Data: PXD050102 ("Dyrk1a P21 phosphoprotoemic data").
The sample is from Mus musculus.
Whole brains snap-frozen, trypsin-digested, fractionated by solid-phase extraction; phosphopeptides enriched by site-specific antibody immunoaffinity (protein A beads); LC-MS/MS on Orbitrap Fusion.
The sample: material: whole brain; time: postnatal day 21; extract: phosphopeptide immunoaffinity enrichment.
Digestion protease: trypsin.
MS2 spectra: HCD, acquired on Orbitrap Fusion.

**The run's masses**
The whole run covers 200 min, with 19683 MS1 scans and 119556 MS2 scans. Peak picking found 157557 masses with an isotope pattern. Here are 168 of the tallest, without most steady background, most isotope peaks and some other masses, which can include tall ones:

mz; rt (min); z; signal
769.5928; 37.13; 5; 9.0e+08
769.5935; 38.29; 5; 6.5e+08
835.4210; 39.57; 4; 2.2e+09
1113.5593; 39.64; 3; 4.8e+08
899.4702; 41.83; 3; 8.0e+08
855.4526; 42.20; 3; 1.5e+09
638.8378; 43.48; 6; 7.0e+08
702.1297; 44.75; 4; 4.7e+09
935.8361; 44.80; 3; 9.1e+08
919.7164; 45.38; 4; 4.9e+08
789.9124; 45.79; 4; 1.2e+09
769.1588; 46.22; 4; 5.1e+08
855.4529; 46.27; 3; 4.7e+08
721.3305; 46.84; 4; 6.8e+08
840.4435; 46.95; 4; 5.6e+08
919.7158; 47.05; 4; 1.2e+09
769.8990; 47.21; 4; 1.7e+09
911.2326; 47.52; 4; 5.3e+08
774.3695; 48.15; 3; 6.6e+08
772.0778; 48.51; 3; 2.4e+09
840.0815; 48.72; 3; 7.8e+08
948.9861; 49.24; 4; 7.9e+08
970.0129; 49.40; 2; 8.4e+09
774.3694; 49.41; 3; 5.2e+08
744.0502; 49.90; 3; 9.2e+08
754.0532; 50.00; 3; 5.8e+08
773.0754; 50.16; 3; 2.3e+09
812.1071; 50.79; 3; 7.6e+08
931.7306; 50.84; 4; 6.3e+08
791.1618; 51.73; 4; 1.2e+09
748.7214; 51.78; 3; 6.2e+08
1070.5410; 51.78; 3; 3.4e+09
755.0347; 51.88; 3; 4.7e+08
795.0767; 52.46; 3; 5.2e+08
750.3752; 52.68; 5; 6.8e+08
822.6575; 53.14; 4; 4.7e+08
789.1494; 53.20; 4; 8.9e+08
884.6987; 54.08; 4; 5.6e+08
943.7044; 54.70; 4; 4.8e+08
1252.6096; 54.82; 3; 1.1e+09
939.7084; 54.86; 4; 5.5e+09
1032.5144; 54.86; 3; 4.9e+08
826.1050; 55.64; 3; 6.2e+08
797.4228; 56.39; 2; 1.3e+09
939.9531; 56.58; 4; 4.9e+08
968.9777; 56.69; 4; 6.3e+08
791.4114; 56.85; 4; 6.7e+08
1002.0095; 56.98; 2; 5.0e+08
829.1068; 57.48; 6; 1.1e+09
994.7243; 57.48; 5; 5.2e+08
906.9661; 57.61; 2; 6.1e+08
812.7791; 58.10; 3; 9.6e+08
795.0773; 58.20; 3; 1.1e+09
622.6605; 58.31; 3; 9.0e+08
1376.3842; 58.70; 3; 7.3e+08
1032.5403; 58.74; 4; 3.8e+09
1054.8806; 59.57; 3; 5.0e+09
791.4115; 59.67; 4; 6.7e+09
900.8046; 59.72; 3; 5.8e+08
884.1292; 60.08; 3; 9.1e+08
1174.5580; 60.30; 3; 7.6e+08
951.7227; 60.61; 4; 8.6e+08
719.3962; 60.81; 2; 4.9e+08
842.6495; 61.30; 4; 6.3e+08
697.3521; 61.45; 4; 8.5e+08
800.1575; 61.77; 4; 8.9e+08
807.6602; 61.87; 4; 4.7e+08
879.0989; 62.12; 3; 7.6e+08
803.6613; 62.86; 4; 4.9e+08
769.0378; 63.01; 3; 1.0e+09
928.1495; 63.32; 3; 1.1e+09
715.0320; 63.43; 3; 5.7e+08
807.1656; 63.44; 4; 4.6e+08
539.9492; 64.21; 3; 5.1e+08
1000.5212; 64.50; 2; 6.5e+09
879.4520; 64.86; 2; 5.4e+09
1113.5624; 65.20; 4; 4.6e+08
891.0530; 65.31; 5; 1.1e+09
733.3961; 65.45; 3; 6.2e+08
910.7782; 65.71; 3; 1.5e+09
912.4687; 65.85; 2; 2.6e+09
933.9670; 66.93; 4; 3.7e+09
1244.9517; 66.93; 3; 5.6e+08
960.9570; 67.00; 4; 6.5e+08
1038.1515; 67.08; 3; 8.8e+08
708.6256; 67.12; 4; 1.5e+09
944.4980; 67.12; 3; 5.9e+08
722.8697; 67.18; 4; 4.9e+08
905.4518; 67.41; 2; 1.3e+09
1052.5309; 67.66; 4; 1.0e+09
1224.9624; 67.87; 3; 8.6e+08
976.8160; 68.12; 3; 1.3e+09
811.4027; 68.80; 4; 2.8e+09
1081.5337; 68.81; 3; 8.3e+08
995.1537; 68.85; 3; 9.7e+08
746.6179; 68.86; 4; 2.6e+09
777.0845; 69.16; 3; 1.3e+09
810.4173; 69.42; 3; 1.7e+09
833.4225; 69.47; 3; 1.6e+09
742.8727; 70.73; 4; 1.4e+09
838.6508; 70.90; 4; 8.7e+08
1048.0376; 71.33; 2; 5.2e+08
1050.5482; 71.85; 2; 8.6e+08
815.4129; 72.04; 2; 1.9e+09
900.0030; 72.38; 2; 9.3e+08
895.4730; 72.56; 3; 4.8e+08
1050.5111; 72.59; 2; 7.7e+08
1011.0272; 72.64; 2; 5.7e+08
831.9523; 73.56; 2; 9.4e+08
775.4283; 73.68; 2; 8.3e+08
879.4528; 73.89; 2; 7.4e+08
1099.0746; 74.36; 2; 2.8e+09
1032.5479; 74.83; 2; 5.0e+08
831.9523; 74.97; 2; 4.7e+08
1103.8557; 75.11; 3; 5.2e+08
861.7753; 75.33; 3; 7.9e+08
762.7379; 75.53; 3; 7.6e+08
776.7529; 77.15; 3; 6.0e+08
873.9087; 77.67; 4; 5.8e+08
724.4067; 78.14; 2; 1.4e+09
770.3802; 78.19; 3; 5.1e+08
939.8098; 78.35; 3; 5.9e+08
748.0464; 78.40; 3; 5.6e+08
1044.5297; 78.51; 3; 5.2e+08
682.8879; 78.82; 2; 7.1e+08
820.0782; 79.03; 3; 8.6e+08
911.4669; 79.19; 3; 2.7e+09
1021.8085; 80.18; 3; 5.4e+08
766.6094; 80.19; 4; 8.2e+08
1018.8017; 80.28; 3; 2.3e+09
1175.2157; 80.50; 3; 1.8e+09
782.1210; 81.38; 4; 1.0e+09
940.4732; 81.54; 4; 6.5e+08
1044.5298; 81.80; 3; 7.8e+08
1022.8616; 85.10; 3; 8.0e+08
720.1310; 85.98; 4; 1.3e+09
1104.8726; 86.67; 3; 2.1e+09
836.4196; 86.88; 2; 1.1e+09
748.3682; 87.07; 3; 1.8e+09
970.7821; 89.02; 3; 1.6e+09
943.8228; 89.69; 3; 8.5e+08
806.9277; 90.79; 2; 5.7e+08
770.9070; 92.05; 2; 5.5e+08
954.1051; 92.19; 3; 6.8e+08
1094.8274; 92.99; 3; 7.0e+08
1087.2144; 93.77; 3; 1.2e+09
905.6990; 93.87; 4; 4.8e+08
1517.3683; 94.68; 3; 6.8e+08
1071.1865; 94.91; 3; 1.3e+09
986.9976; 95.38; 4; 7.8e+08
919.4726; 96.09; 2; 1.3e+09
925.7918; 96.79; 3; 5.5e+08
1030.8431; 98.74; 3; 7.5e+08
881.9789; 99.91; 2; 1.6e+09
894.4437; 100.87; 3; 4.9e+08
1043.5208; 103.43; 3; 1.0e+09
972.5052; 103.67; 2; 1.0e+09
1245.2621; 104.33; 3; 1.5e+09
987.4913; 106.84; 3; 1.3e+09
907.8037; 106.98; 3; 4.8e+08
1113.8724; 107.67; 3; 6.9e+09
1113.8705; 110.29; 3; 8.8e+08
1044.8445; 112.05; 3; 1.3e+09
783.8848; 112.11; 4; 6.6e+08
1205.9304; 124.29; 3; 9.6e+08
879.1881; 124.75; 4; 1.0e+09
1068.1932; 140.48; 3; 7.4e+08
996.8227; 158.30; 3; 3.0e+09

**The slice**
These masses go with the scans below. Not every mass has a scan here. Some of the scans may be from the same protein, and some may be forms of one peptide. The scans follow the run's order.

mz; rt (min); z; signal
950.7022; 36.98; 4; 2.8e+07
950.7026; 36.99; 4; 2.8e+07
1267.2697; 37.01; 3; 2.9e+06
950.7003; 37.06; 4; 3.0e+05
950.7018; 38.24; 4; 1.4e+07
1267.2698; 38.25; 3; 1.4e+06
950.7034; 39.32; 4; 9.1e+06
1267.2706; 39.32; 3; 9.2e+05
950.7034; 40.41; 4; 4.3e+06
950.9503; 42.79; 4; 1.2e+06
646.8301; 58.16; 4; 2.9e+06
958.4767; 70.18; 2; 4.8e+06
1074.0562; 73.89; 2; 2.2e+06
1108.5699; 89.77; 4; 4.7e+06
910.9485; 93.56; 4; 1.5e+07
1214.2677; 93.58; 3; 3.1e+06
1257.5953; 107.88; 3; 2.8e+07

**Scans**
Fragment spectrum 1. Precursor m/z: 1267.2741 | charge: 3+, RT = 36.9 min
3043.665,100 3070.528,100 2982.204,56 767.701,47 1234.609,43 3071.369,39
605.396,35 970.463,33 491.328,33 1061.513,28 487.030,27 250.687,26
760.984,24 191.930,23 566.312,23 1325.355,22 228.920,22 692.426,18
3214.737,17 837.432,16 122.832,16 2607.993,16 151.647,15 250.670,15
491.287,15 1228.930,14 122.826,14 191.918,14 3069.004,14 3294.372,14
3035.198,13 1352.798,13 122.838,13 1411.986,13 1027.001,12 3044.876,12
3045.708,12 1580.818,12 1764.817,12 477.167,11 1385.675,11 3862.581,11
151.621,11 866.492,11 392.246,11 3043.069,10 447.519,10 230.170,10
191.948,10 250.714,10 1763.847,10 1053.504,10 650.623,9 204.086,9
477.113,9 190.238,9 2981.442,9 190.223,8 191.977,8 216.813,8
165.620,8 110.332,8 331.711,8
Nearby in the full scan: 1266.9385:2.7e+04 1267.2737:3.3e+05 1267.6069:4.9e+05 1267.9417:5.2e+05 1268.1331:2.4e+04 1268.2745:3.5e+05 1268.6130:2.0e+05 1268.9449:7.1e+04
Fragment ions:
m/z 605.396: y(3)
m/z 692.426: y(4)
m/z 866.492: y(6)
m/z 1580.818: y(13)
m/z 392.246: b(1)
m/z 566.312: b(3)
m/z 837.432: b(6)
m/z 970.463: b(17)++
m/z 1027.001: b(18)++
m/z 1061.513: b(19)-H3PO4++
m/z 1234.609: parent-H3PO4+++
Ranking:
1. [TMTpro]-SSSPSSPAAVNHHSSSDIS[Phospho]PVSNESTSSSPGK[TMTpro] [90%]
Protein: Peroxisomal membrane protein PEX14 (Pex14, Q9R0A0)

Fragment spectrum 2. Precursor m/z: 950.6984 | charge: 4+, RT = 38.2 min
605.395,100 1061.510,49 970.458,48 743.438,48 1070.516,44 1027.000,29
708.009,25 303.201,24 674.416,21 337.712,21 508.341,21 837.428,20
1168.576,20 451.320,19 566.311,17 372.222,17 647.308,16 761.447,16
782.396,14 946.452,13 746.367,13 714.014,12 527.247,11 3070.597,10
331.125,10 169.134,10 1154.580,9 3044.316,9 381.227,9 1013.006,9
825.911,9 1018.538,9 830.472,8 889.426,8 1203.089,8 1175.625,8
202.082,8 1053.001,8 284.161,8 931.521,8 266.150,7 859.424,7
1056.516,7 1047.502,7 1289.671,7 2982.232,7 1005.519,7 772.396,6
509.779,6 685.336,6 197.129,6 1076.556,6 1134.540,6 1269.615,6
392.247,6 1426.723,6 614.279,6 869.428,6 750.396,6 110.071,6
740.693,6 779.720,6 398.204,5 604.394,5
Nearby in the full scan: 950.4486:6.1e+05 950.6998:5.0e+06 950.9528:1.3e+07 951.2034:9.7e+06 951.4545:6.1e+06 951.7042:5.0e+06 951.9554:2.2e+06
Same neutral mass as scan 1, in a different charge state. A modification may sit on another residue here, which would move the fragments between the two sites. The peaks in common include scan 1's b(1), b(3), b(6), b(17)++, b(18)++ and y(3).
Fragment ions:
m/z 451.320: y(1)
m/z 508.341: y(2)
m/z 605.395: y(3)
m/z 303.201: y(3)++
m/z 772.396: y(4)
m/z 859.424: y(5)
m/z 946.452: y(6)
m/z 1047.502: y(7)
m/z 1134.540: y(8)
m/z 392.247: b(1)
m/z 566.311: b(3)
m/z 750.396: b(5)
m/z 837.428: b(6)
m/z 1005.519: b(8)
m/z 1076.556: b(9)
m/z 1175.625: b(10)
m/z 1289.671: b(11)
m/z 1426.723: b(12)
m/z 782.396: b(13)++
m/z 825.911: b(14)++
m/z 869.428: b(15)++
m/z 970.458: b(17)++
m/z 647.308: b(17)+++
m/z 1027.000: b(18)++
m/z 1070.516: b(19)++
m/z 714.014: b(19)+++
m/z 746.367: b(20)+++
m/z 1168.576: b(21)++
m/z 889.426: b(24)+++
m/z 674.416: y(4)-H3PO4
m/z 337.712: y(4)-H3PO4++
m/z 761.447: y(5)-H3PO4
m/z 381.227: y(5)-H3PO4++
m/z 1061.510: b(19)-H2O++
m/z 1203.089: b(22)-H2O++
m/z 169.134: int(PV-CO)
m/z 197.129: int(PV)
m/z 202.082: int(SN)
m/z 266.150: int(SPV-H2O)
m/z 284.161: int(SPV)
m/z 331.125: int(SNE)
m/z 398.204: int(PVSN)
m/z 527.247: int(PVSNE)
m/z 614.279: int(PVSNES)
m/z 110.071: imm. H
Ranking:
1. [TMTpro]-SSSPSSPAAVNHHSSSDISPVSNESTSSS[Phospho]PGK[TMTpro] [99%]
Protein: Peroxisomal membrane protein PEX14 (Pex14, Q9R0A0)

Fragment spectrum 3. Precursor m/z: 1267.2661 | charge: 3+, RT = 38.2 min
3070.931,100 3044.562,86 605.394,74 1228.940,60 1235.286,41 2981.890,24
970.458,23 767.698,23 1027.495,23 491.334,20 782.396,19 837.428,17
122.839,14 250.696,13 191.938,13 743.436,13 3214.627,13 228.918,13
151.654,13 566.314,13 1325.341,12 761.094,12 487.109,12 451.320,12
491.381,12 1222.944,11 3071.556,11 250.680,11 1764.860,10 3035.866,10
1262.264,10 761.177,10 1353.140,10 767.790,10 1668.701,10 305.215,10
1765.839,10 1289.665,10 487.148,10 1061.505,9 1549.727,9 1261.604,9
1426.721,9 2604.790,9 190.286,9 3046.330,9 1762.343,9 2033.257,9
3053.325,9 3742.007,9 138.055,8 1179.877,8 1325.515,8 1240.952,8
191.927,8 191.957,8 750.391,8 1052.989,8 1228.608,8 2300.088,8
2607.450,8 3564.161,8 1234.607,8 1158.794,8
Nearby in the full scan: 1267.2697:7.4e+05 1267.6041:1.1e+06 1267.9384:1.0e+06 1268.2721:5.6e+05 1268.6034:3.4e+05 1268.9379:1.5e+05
Same neutral mass as scan 2, at another charge and at about the same time. A modification may sit on another residue here, which would move the fragments between the two sites. Shared peaks include scan 2's b(5), b(6), b(11), b(12), b(13)++, b(17)++, y(1) and y(3).
Fragment ions:
m/z 451.320: y(1)
m/z 605.394: y(3)
m/z 566.314: b(3)
m/z 750.391: b(5)
m/z 837.428: b(6)
m/z 1289.665: b(11)
m/z 1426.721: b(12)
m/z 782.396: b(13)++
m/z 970.458: b(17)++
m/z 1061.505: b(19)-H3PO4++
m/z 1234.607: parent-H3PO4+++
m/z 1261.604: parent-NH3+++
m/z 305.215: cleaved tag
Ranking:
1. [TMTpro]-SSSPSSPAAVNHHSSSDIS[Phospho]PVSNESTSSSPGK[TMTpro] [70%]
2. [TMTpro]-SSSPSSPAAVNHHSSSDISPVSNESTSSS[Phospho]PGK[TMTpro] [10%]
Protein: Peroxisomal membrane protein PEX14 (Pex14, Q9R0A0), if the peptide is right

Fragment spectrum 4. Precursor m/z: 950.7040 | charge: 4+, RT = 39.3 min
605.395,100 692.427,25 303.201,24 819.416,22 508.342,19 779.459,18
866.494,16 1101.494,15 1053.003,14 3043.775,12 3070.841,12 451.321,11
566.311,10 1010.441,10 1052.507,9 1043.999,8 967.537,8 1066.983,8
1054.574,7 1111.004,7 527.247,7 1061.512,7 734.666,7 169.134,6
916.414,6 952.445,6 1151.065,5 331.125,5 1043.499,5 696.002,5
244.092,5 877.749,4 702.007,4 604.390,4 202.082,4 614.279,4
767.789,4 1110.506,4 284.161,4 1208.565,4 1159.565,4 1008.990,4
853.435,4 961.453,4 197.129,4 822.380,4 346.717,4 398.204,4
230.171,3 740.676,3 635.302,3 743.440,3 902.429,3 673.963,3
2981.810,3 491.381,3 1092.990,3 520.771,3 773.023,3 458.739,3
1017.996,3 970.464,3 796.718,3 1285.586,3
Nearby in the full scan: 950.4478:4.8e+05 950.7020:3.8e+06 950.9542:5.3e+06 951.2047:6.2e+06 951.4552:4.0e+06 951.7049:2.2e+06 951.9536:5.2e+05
Same neutral mass as scan 1, at another charge, but 2 min later. A modification may sit on another residue here, which would move the fragments between the two sites. Recurring here: that scan's b(3), y(3), y(4) and y(6).
Fragment ions:
m/z 451.321: y(1)
m/z 508.342: y(2)
m/z 605.395: y(3)
m/z 303.201: y(3)++
m/z 692.427: y(4)
m/z 346.717: y(4)++
m/z 779.459: y(5)
m/z 866.494: y(6)
m/z 967.537: y(7)
m/z 1054.574: y(8)
m/z 566.311: b(3)
m/z 822.380: b(13)++
m/z 1010.441: b(17)++
m/z 673.963: b(17)+++
m/z 1066.983: b(18)++
m/z 1110.506: b(19)++
m/z 740.676: b(19)+++
m/z 773.023: b(20)+++
m/z 1208.565: b(21)++
m/z 819.416: b(6)-H3PO4
m/z 961.453: b(17)-H3PO4++
m/z 1017.996: b(18)-H3PO4++
m/z 1061.512: b(19)-H3PO4++
m/z 1101.494: b(19)-H2O++
m/z 1159.565: b(21)-H3PO4++
m/z 169.134: int(PV-CO)
m/z 197.129: int(PV)
m/z 202.082: int(SN)
m/z 244.092: int(NE)
m/z 284.161: int(SPV)
m/z 331.125: int(SNE)
m/z 398.204: int(PVSN)
m/z 527.247: int(PVSNE)
m/z 614.279: int(PVSNES)
m/z 1111.004: b(19)++ isotope
Ranking:
1. [TMTpro]-SSSPSS[Phospho]PAAVNHHSSSDISPVSNESTSSSPGK[TMTpro] [70%]
2. [TMTpro]-SSSPS[Phospho]SPAAVNHHSSSDISPVSNESTSSSPGK[TMTpro] [25%]
Protein: Peroxisomal membrane protein PEX14 (Pex14, Q9R0A0)

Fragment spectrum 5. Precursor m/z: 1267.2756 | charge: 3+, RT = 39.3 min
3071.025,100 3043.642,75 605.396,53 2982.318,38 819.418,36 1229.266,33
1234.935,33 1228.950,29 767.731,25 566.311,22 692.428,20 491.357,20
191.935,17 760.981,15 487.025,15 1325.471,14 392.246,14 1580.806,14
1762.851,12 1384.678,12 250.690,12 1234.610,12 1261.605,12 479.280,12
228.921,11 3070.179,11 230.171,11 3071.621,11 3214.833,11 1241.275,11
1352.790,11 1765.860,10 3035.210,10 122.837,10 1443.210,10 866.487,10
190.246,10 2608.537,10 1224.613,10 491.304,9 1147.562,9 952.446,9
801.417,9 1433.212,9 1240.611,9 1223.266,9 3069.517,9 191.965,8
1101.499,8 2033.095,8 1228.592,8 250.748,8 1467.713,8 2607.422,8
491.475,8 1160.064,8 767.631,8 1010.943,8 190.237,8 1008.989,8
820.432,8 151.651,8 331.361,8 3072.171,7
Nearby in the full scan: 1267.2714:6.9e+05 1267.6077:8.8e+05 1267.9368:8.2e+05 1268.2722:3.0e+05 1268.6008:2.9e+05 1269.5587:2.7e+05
Same precursor as scan 1, but 2 min later. A modification may sit on another residue here, which would move the fragments between the two sites. Shared peaks include scan 1's b(1), b(3), y(3), y(4), y(6) and y(13).
Fragment ions:
m/z 605.396: y(3)
m/z 692.428: y(4)
m/z 866.487: y(6)
m/z 1384.678: y(11)
m/z 1580.806: y(13)
m/z 1147.562: y(20)++
m/z 392.246: b(1)
m/z 479.280: b(2)
m/z 566.311: b(3)
m/z 1433.212: y(26)-H2O++
m/z 819.418: b(6)-H3PO4
m/z 1101.499: b(19)-H2O++
m/z 1234.610: parent-H3PO4+++
m/z 1261.605: parent-NH3+++
m/z 1234.935: parent-H3PO4+++ isotope
Ranking:
1. [TMTpro]-SSSPSS[Phospho]PAAVNHHSSSDISPVSNESTSSSPGK[TMTpro] [65%]
2. [TMTpro]-SSSPS[Phospho]SPAAVNHHSSSDISPVSNESTSSSPGK[TMTpro] [20%]
Protein: Peroxisomal membrane protein PEX14 (Pex14, Q9R0A0)

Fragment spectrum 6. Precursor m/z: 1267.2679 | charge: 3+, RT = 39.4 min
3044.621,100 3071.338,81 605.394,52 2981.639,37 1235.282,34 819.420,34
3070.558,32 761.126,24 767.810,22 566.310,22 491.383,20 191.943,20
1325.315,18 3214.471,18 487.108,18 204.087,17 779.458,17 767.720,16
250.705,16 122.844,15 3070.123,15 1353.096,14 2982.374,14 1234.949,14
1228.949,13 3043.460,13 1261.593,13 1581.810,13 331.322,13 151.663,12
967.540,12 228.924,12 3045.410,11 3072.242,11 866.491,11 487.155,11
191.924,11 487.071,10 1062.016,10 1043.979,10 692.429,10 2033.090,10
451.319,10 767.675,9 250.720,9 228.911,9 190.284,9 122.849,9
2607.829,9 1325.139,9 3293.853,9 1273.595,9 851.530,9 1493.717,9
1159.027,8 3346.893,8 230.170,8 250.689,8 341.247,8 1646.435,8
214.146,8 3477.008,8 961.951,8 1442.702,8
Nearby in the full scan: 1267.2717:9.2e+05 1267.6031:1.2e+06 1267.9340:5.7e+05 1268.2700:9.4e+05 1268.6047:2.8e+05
Same neutral mass as scan 2, at another charge. A modification may sit on another residue here, which would move the fragments between the two sites. Recurring here: that scan's b(3), y(1) and y(3).
Fragment ions:
m/z 451.319: y(1)
m/z 605.394: y(3)
m/z 692.429: y(4)
m/z 779.458: y(5)
m/z 866.491: y(6)
m/z 967.540: y(7)
m/z 566.310: b(3)
m/z 1159.027: b(20)++
m/z 819.420: b(6)-H3PO4
m/z 1261.593: parent-NH3+++
Ranking:
1. [TMTpro]-SSSPSS[Phospho]PAAVNHHSSSDISPVSNESTSSSPGK[TMTpro] [65%]
2. [TMTpro]-SSSPS[Phospho]SPAAVNHHSSSDISPVSNESTSSSPGK[TMTpro] [20%]
Protein: Peroxisomal membrane protein PEX14 (Pex14, Q9R0A0)

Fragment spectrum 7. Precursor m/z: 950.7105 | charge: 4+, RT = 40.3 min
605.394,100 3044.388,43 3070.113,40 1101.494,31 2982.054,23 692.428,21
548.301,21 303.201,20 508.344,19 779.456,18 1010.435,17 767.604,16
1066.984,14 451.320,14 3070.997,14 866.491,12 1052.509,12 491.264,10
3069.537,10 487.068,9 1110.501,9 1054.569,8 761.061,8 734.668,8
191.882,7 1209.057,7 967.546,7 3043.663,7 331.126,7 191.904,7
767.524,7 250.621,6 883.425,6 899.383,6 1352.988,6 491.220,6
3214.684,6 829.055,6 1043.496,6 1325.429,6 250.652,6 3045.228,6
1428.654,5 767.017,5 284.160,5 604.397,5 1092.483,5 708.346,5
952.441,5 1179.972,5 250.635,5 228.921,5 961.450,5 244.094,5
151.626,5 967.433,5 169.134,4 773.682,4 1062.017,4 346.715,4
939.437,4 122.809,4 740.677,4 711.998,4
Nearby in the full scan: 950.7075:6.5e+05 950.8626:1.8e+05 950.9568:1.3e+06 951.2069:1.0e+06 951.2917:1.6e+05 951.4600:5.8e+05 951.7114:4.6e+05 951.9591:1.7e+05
The same neutral mass as scan 1, at another charge, but 3 min later. A modification may sit on another residue here, which would move the fragments between the two sites. Recurring here: scan 1's y(3), y(4) and y(6).
Fragment ions:
m/z 451.320: y(1)
m/z 508.344: y(2)
m/z 605.394: y(3)
m/z 303.201: y(3)++
m/z 692.428: y(4)
m/z 346.715: y(4)++
m/z 779.456: y(5)
m/z 866.491: y(6)
m/z 967.546: y(7)
m/z 1054.569: y(8)
m/z 1010.435: b(17)++
m/z 1066.984: b(18)++
m/z 1110.501: b(19)++
m/z 548.301: b(3)-H3PO4
m/z 899.383: b(6)-H2O
m/z 961.450: b(17)-H3PO4++
m/z 1101.494: b(19)-H2O++
m/z 244.094: int(NE)
m/z 284.160: int(SPV)
m/z 331.126: int(SNE)
Ranking:
1. [TMTpro]-SSS[Phospho]PSSPAAVNHHSSSDISPVSNESTSSSPGK[TMTpro] [60%]
2. [TMTpro]-SS[Phospho]SPSSPAAVNHHSSSDISPVSNESTSSSPGK[TMTpro] [15%]
3. [TMTpro]-SSSPSS[Phospho]PAAVNHHSSSDISPVSNESTSSSPGK[TMTpro] [10%]
Protein: Peroxisomal membrane protein PEX14 (Pex14, Q9R0A0)

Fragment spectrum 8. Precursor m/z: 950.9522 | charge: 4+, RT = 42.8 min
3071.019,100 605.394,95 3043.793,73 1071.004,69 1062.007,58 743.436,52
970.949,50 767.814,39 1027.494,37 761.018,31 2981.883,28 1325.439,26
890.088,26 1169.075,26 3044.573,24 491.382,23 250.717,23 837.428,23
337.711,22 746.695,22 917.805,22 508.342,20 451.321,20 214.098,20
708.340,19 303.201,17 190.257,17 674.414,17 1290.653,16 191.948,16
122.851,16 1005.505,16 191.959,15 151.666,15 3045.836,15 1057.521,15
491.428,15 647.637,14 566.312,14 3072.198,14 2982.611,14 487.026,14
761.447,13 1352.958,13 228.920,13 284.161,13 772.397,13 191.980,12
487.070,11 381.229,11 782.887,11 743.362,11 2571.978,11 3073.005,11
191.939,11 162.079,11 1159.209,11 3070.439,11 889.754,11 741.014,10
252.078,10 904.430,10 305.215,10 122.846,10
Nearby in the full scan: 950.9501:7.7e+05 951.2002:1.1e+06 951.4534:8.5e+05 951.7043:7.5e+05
Against scan 1, the neutral mass is about 0.98 Da heavier. Shared peaks include that scan's b(3), b(6) and y(3). Moved by the same mass, divided by the ion's charge: that scan's b(17)++ to 970.949, b(18)++ to 1027.494.
Fragment ions:
m/z 451.321: y(1)
m/z 508.342: y(2)
m/z 605.394: y(3)
m/z 303.201: y(3)++
m/z 772.397: y(4)
m/z 566.312: b(3)
m/z 837.428: b(6)
m/z 1290.653: b(11)
m/z 782.887: b(13)++
m/z 970.949: b(17)++
m/z 647.637: b(17)+++
m/z 1027.494: b(18)++
m/z 1071.004: b(19)++
m/z 746.695: b(20)+++
m/z 1169.075: b(21)++
m/z 889.754: b(24)+++
m/z 674.414: y(4)-H3PO4
m/z 337.711: y(4)-H3PO4++
m/z 761.447: y(5)-H3PO4
m/z 381.229: y(5)-H3PO4++
m/z 904.430: b(16)-H2O++
m/z 1062.007: b(19)-H2O++
m/z 284.161: int(SPV)
m/z 305.215: cleaved tag
m/z 890.088: b(24)+++ isotope
Ranking:
1. [TMTpro]-SSSPSSPAAVN[Deamidated]HHSSSDISPVSNESTSSS[Phospho]PGK[TMTpro] [90%]
Protein: Peroxisomal membrane protein PEX14 (Pex14, Q9R0A0)

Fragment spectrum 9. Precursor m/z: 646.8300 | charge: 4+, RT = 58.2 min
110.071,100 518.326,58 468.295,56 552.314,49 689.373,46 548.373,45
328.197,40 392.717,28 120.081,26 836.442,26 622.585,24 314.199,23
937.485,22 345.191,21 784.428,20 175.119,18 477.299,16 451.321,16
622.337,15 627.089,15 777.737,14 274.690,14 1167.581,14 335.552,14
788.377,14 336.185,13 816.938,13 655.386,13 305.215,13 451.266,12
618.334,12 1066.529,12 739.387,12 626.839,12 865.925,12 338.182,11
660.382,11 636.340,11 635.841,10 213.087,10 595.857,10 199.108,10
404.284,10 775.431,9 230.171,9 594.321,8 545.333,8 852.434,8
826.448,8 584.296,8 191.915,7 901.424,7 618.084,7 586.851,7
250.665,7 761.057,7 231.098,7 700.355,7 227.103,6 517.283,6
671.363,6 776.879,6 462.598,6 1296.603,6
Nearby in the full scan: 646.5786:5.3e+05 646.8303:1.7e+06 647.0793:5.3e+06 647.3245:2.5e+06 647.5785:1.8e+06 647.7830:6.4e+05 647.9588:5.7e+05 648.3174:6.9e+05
Fragment ions:
m/z 175.119: y(1)
m/z 338.182: y(2)
m/z 451.266: y(3)
m/z 552.314: y(4)
m/z 689.373: y(5)
m/z 345.191: y(5)++
m/z 836.442: y(6)
m/z 937.485: y(7)
m/z 1066.529: y(8)
m/z 1167.581: y(9)
m/z 584.296: y(9)++
m/z 517.283: b(3)++
m/z 594.321: b(5)++
m/z 671.363: y(5)-H2O
m/z 336.185: y(5)-H2O++
m/z 468.295: b(3)-H3PO4++
m/z 545.333: b(5)-H3PO4++
m/z 595.857: b(6)-H3PO4++
m/z 635.841: b(6)-H2O++
m/z 660.382: b(7)-H3PO4++
m/z 700.355: b(7)-H2O++
m/z 865.925: b(10)-H2O++
m/z 622.337: parent-H3PO4++++
m/z 213.087: int(TE-H2O)
m/z 231.098: int(TE)
m/z 110.071: imm. H
m/z 120.081: imm. F
m/z 305.215: cleaved tag
m/z 622.585: parent-H3PO4++++ isotope
m/z 636.340: b(6)-H2O++ isotope
Ranking:
1. [TMTpro]-EK[TMTpro]S[Phospho]PGTETETFHTIYR [99%]
Protein: Transmembrane protein 186 (Tmem186, Q9CR76)

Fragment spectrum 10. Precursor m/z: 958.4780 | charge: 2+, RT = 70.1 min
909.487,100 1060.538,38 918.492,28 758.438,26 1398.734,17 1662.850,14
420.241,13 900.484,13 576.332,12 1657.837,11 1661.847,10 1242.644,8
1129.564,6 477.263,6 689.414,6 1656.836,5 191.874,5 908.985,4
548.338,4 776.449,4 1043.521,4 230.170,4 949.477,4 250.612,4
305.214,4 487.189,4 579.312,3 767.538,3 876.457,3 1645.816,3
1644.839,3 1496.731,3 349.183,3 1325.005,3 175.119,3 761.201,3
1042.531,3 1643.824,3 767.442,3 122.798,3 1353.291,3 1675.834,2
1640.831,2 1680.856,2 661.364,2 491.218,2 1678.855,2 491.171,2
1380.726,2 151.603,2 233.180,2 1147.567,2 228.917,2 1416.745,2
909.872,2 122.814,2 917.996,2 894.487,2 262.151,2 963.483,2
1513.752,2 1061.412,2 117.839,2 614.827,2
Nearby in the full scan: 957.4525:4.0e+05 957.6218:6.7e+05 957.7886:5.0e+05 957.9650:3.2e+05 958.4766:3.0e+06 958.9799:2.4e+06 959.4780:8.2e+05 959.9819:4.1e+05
Fragment ions:
m/z 175.119: y(1)
m/z 262.151: y(2)
m/z 349.183: y(3)
m/z 661.364: y(6)
m/z 876.457: y(8)
m/z 963.483: y(9)
m/z 1060.538: y(10)
m/z 420.241: b(1)
m/z 477.263: b(2)
m/z 576.332: b(3)
m/z 689.414: b(4)
m/z 1042.531: y(10)-H2O
m/z 1043.521: y(10)-NH3
m/z 1129.564: y(11)-H3PO4
m/z 1242.644: y(12)-H3PO4
m/z 1398.734: y(14)-H3PO4
m/z 758.438: b(5)-H3PO4
m/z 548.338: a(3)
m/z 909.487: parent-H3PO4++
m/z 949.477: parent-H2O++
m/z 305.214: cleaved tag
Ranking:
1. [TMTpro]-DGVLS[Phospho]PSSQAQLSSR [99%]
Protein: Ubiquitin-conjugating enzyme E2 variant 3 (Uevld, Q3U1V6)

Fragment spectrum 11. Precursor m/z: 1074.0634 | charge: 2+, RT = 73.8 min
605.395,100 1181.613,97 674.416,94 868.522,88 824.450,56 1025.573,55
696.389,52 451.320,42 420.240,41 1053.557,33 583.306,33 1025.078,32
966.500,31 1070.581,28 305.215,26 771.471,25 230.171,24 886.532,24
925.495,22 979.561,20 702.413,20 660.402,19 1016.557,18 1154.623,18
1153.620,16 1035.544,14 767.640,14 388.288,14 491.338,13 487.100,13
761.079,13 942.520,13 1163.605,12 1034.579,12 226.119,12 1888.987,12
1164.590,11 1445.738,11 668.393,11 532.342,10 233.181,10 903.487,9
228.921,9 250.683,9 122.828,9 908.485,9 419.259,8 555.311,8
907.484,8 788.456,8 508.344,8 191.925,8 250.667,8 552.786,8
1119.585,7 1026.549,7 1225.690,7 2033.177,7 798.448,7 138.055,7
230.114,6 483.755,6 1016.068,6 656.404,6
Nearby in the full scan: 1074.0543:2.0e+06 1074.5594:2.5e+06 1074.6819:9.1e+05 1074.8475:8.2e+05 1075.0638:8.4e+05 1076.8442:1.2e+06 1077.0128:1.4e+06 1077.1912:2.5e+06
Fragment ions:
m/z 451.320: y(1)
m/z 508.344: y(2)
m/z 605.395: y(3)
m/z 966.500: y(6)
m/z 483.755: y(6)++
m/z 420.240: b(1)
m/z 583.306: b(2)
m/z 696.389: b(3)
m/z 824.450: b(4)
m/z 925.495: b(5)
m/z 1053.557: b(6)
m/z 1181.613: b(7)
m/z 674.416: y(4)-H3PO4
m/z 771.471: y(5)-H3PO4
m/z 868.522: y(6)-H3PO4
m/z 1225.690: y(9)-H3PO4
m/z 907.484: b(5)-H2O
m/z 1035.544: b(6)-H2O
m/z 1163.605: b(7)-H2O
m/z 1164.590: b(7)-NH3
m/z 555.311: a(2)
m/z 668.393: a(3)
m/z 1153.620: a(7)
m/z 226.119: int(QP)
m/z 230.114: int(QT)
m/z 305.215: cleaved tag
m/z 908.485: b(5)-H2O isotope
m/z 1154.623: a(7) isotope
Ranking:
1. [TMTpro]-DYLQTQQPPS[Phospho]PGK[TMTpro] [99%]
Protein: Protein Daple (Ccdc88c, Q6VGS5)

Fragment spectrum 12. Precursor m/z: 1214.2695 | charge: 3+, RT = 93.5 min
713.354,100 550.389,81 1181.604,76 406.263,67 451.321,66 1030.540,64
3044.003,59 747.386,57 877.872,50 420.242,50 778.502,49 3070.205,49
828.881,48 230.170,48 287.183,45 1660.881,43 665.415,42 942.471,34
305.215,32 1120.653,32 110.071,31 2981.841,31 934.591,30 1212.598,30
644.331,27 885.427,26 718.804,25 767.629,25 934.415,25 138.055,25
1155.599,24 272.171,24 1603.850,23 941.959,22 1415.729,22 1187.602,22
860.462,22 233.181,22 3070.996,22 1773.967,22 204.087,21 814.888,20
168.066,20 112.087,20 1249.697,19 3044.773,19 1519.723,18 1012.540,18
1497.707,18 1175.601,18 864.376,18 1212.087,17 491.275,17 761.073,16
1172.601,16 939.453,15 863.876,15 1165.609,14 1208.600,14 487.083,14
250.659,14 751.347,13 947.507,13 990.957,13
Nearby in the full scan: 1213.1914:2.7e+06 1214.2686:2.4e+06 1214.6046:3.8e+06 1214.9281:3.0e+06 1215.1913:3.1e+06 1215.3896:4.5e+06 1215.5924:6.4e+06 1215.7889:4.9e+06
Fragment ions:
m/z 451.321: y(1)
m/z 550.389: y(2)
m/z 665.415: y(3)
m/z 778.502: y(4)
m/z 934.591: y(6)
m/z 1120.653: y(8)
m/z 1249.697: y(9)
m/z 1603.850: y(12)
m/z 1660.881: y(13)
m/z 1773.967: y(14)
m/z 1415.729: y(24)++
m/z 420.242: b(1)
m/z 644.331: b(3)
m/z 877.872: b(13)++
m/z 934.415: b(14)++
m/z 990.957: b(15)++
m/z 713.354: b(4)-H3PO4
m/z 939.453: b(6)-H3PO4
m/z 718.804: b(11)-H2O++
m/z 828.881: b(13)-H3PO4++
m/z 885.427: b(14)-H3PO4++
m/z 941.959: b(15)-H3PO4++
m/z 1212.087: b(20)-H3PO4++
m/z 1181.604: parent-H3PO4+++
m/z 110.071: imm. H
m/z 305.215: cleaved tag
m/z 1212.598: b(20)-H3PO4++ isotope
Ranking:
1. [TMTpro]-DSHS[Phospho]PEGSTATYHLLGPQEEGEGVLDVK[TMTpro] [98%]
Protein: Peroxisomal membrane protein PEX14 (Pex14, Q9R0A0)

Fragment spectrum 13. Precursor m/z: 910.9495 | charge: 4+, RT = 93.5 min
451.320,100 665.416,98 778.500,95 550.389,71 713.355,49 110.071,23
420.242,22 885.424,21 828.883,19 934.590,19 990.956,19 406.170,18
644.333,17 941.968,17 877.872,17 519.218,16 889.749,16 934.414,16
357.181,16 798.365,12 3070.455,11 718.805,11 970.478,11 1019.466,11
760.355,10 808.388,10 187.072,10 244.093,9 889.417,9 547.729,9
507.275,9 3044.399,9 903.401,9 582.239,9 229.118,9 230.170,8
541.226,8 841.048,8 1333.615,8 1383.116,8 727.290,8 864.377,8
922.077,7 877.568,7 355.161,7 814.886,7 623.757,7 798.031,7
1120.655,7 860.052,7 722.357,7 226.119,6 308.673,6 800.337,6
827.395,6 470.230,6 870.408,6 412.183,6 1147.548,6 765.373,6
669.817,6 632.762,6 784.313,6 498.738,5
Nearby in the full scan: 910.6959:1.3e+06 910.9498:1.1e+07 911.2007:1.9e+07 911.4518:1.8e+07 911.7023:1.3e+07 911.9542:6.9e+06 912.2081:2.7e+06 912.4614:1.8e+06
Same neutral mass as scan 12, at another charge and at about the same time. Recurring here: that scan's b(14)++, b(15)++, y(1), y(2), y(3), y(4), y(6) and y(8).
Fragment ions:
m/z 451.320: y(1)
m/z 550.389: y(2)
m/z 665.416: y(3)
m/z 778.500: y(4)
m/z 877.568: y(5)
m/z 934.590: y(6)
m/z 1120.655: y(8)
m/z 420.242: b(1)
m/z 507.275: b(2)
m/z 644.333: b(3)
m/z 406.170: b(4)++
m/z 519.218: b(6)++
m/z 547.729: b(7)++
m/z 877.872: b(13)++
m/z 934.414: b(14)++
m/z 990.956: b(15)++
m/z 1019.466: b(16)++
m/z 798.031: b(19)+++
m/z 841.048: b(20)+++
m/z 860.052: b(21)+++
m/z 922.077: b(23)+++
m/z 713.355: b(4)-H3PO4
m/z 357.181: b(4)-H3PO4++
m/z 470.230: b(6)-H3PO4++
m/z 498.738: b(7)-H3PO4++
m/z 582.239: b(8)-H2O++
m/z 632.762: b(9)-H2O++
m/z 718.805: b(11)-H2O++
m/z 760.355: b(12)-H3PO4++
m/z 800.337: b(12)-H2O++
m/z 828.883: b(13)-H3PO4++
m/z 885.424: b(14)-H3PO4++
m/z 941.968: b(15)-H3PO4++
m/z 970.478: b(16)-H3PO4++
m/z 1147.548: b(19)-H3PO4++
m/z 1333.615: b(23)-H3PO4++
m/z 187.072: int(EG)
m/z 226.119: int(PQ)
m/z 229.118: int(LD)
m/z 244.093: int(GEG)
m/z 355.161: int(PQE)
m/z 412.183: int(GPQE)
m/z 541.226: int(PQEEG)
m/z 110.071: imm. H
m/z 798.365: b(19)+++ isotope
Ranking:
1. [TMTpro]-DSHS[Phospho]PEGSTATYHLLGPQEEGEGVLDVK[TMTpro] [99%]
Protein: Peroxisomal membrane protein PEX14 (Pex14, Q9R0A0)

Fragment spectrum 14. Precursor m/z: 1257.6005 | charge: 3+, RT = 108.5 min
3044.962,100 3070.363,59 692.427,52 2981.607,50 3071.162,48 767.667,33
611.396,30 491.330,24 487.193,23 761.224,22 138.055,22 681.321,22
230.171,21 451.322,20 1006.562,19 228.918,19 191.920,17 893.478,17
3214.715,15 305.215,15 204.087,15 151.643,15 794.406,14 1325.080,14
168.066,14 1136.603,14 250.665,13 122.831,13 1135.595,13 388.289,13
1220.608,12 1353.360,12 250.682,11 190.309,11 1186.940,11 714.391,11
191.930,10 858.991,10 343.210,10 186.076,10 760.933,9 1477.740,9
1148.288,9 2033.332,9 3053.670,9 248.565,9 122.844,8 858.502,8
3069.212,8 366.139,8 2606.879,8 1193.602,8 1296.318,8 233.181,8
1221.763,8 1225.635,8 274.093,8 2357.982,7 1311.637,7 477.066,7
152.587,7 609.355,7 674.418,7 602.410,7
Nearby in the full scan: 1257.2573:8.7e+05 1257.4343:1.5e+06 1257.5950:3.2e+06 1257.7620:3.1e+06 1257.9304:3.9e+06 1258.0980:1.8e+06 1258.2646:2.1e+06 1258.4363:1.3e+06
Fragment ions:
m/z 451.322: y(1)
m/z 692.427: y(4)
m/z 611.396: y(6)++
m/z 681.321: b(3)
m/z 794.406: b(4)
m/z 893.478: b(5)
m/z 1006.562: b(6)
m/z 1135.595: b(7)
m/z 674.418: y(4)-H2O
m/z 305.215: cleaved tag
m/z 1136.603: b(7) isotope
Ranking:
1. [TMTpro]-TC[Carbamidomethyl]DIVIEGS[Phospho]QS[Phospho]PTS[Phospho]PVC[Carbamidomethyl]SSPK[TMTpro]PGSK[TMTpro] [15%]
2. [TMTpro]-TC[Carbamidomethyl]DIVIEGSQS[Phospho]PTS[Phospho]PVC[Carbamidomethyl]SS[Phospho]PK[TMTpro]PGSK[TMTpro] [10%]
3. [TMTpro]-TC[Carbamidomethyl]DIVIEGS[Phospho]QS[Phospho]PTSPVC[Carbamidomethyl]SS[Phospho]PK[TMTpro]PGSK[TMTpro] [10%]
4. [TMTpro]-TC[Carbamidomethyl]DIVIEGS[Phospho]QSPTS[Phospho]PVC[Carbamidomethyl]SS[Phospho]PK[TMTpro]PGSK[TMTpro] [5%]
Protein: F-box only protein 10 (Fbxo10, Q7TQF2), if the peptide is right

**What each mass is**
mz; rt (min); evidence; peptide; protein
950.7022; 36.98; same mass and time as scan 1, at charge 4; [TMTpro]-SSSPSSPAAVNHHSSSDIS[Phospho]PVSNESTSSSPGK[TMTpro]; Pex14
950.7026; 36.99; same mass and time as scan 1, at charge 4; [TMTpro]-SSSPSSPAAVNHHSSSDIS[Phospho]PVSNESTSSSPGK[TMTpro]; Pex14
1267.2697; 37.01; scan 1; [TMTpro]-SSSPSSPAAVNHHSSSDIS[Phospho]PVSNESTSSSPGK[TMTpro]; Pex14
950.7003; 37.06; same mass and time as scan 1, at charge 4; [TMTpro]-SSSPSSPAAVNHHSSSDIS[Phospho]PVSNESTSSSPGK[TMTpro]; Pex14
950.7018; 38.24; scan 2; [TMTpro]-SSSPSSPAAVNHHSSSDISPVSNESTSSS[Phospho]PGK[TMTpro]; Pex14
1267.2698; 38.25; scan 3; [TMTpro]-SSSPSSPAAVNHHSSSDIS[Phospho]PVSNESTSSSPGK[TMTpro] (uncertain); Pex14, if the peptide is right
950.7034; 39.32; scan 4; [TMTpro]-SSSPSS[Phospho]PAAVNHHSSSDISPVSNESTSSSPGK[TMTpro] (site uncertain); Pex14
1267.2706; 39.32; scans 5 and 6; [TMTpro]-SSSPSS[Phospho]PAAVNHHSSSDISPVSNESTSSSPGK[TMTpro] (site uncertain); Pex14
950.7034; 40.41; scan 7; [TMTpro]-SSS[Phospho]PSSPAAVNHHSSSDISPVSNESTSSSPGK[TMTpro] (site uncertain); Pex14
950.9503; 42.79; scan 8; [TMTpro]-SSSPSSPAAVN[Deamidated]HHSSSDISPVSNESTSSS[Phospho]PGK[TMTpro]; Pex14
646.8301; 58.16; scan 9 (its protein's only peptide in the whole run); [TMTpro]-EK[TMTpro]S[Phospho]PGTETETFHTIYR; Tmem186 (rests on one peptide)
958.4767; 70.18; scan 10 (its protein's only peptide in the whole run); [TMTpro]-DGVLS[Phospho]PSSQAQLSSR; Uevld (rests on one peptide)
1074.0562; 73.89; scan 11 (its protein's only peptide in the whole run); [TMTpro]-DYLQTQQPPS[Phospho]PGK[TMTpro]; Ccdc88c (rests on one peptide)
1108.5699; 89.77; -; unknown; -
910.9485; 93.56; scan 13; [TMTpro]-DSHS[Phospho]PEGSTATYHLLGPQEEGEGVLDVK[TMTpro]; Pex14
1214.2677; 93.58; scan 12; [TMTpro]-DSHS[Phospho]PEGSTATYHLLGPQEEGEGVLDVK[TMTpro]; Pex14
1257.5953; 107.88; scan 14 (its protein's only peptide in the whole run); [TMTpro]-TC[Carbamidomethyl]DIVIEGS[Phospho]QS[Phospho]PTS[Phospho]PVC[Carbamidomethyl]SSPK[TMTpro]PGSK[TMTpro] (only a guess); Fbxo10, if the peptide is right (rests on one peptide)

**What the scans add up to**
- Scans 1, 2, 4, 5, 6, 7, 8, 12 and 13: 2 peptides of Peroxisomal membrane protein PEX14 (Pex14, Q9R0A0). These scans cover residues 247-306 of its 376 residues. Scan 3 may belong here too.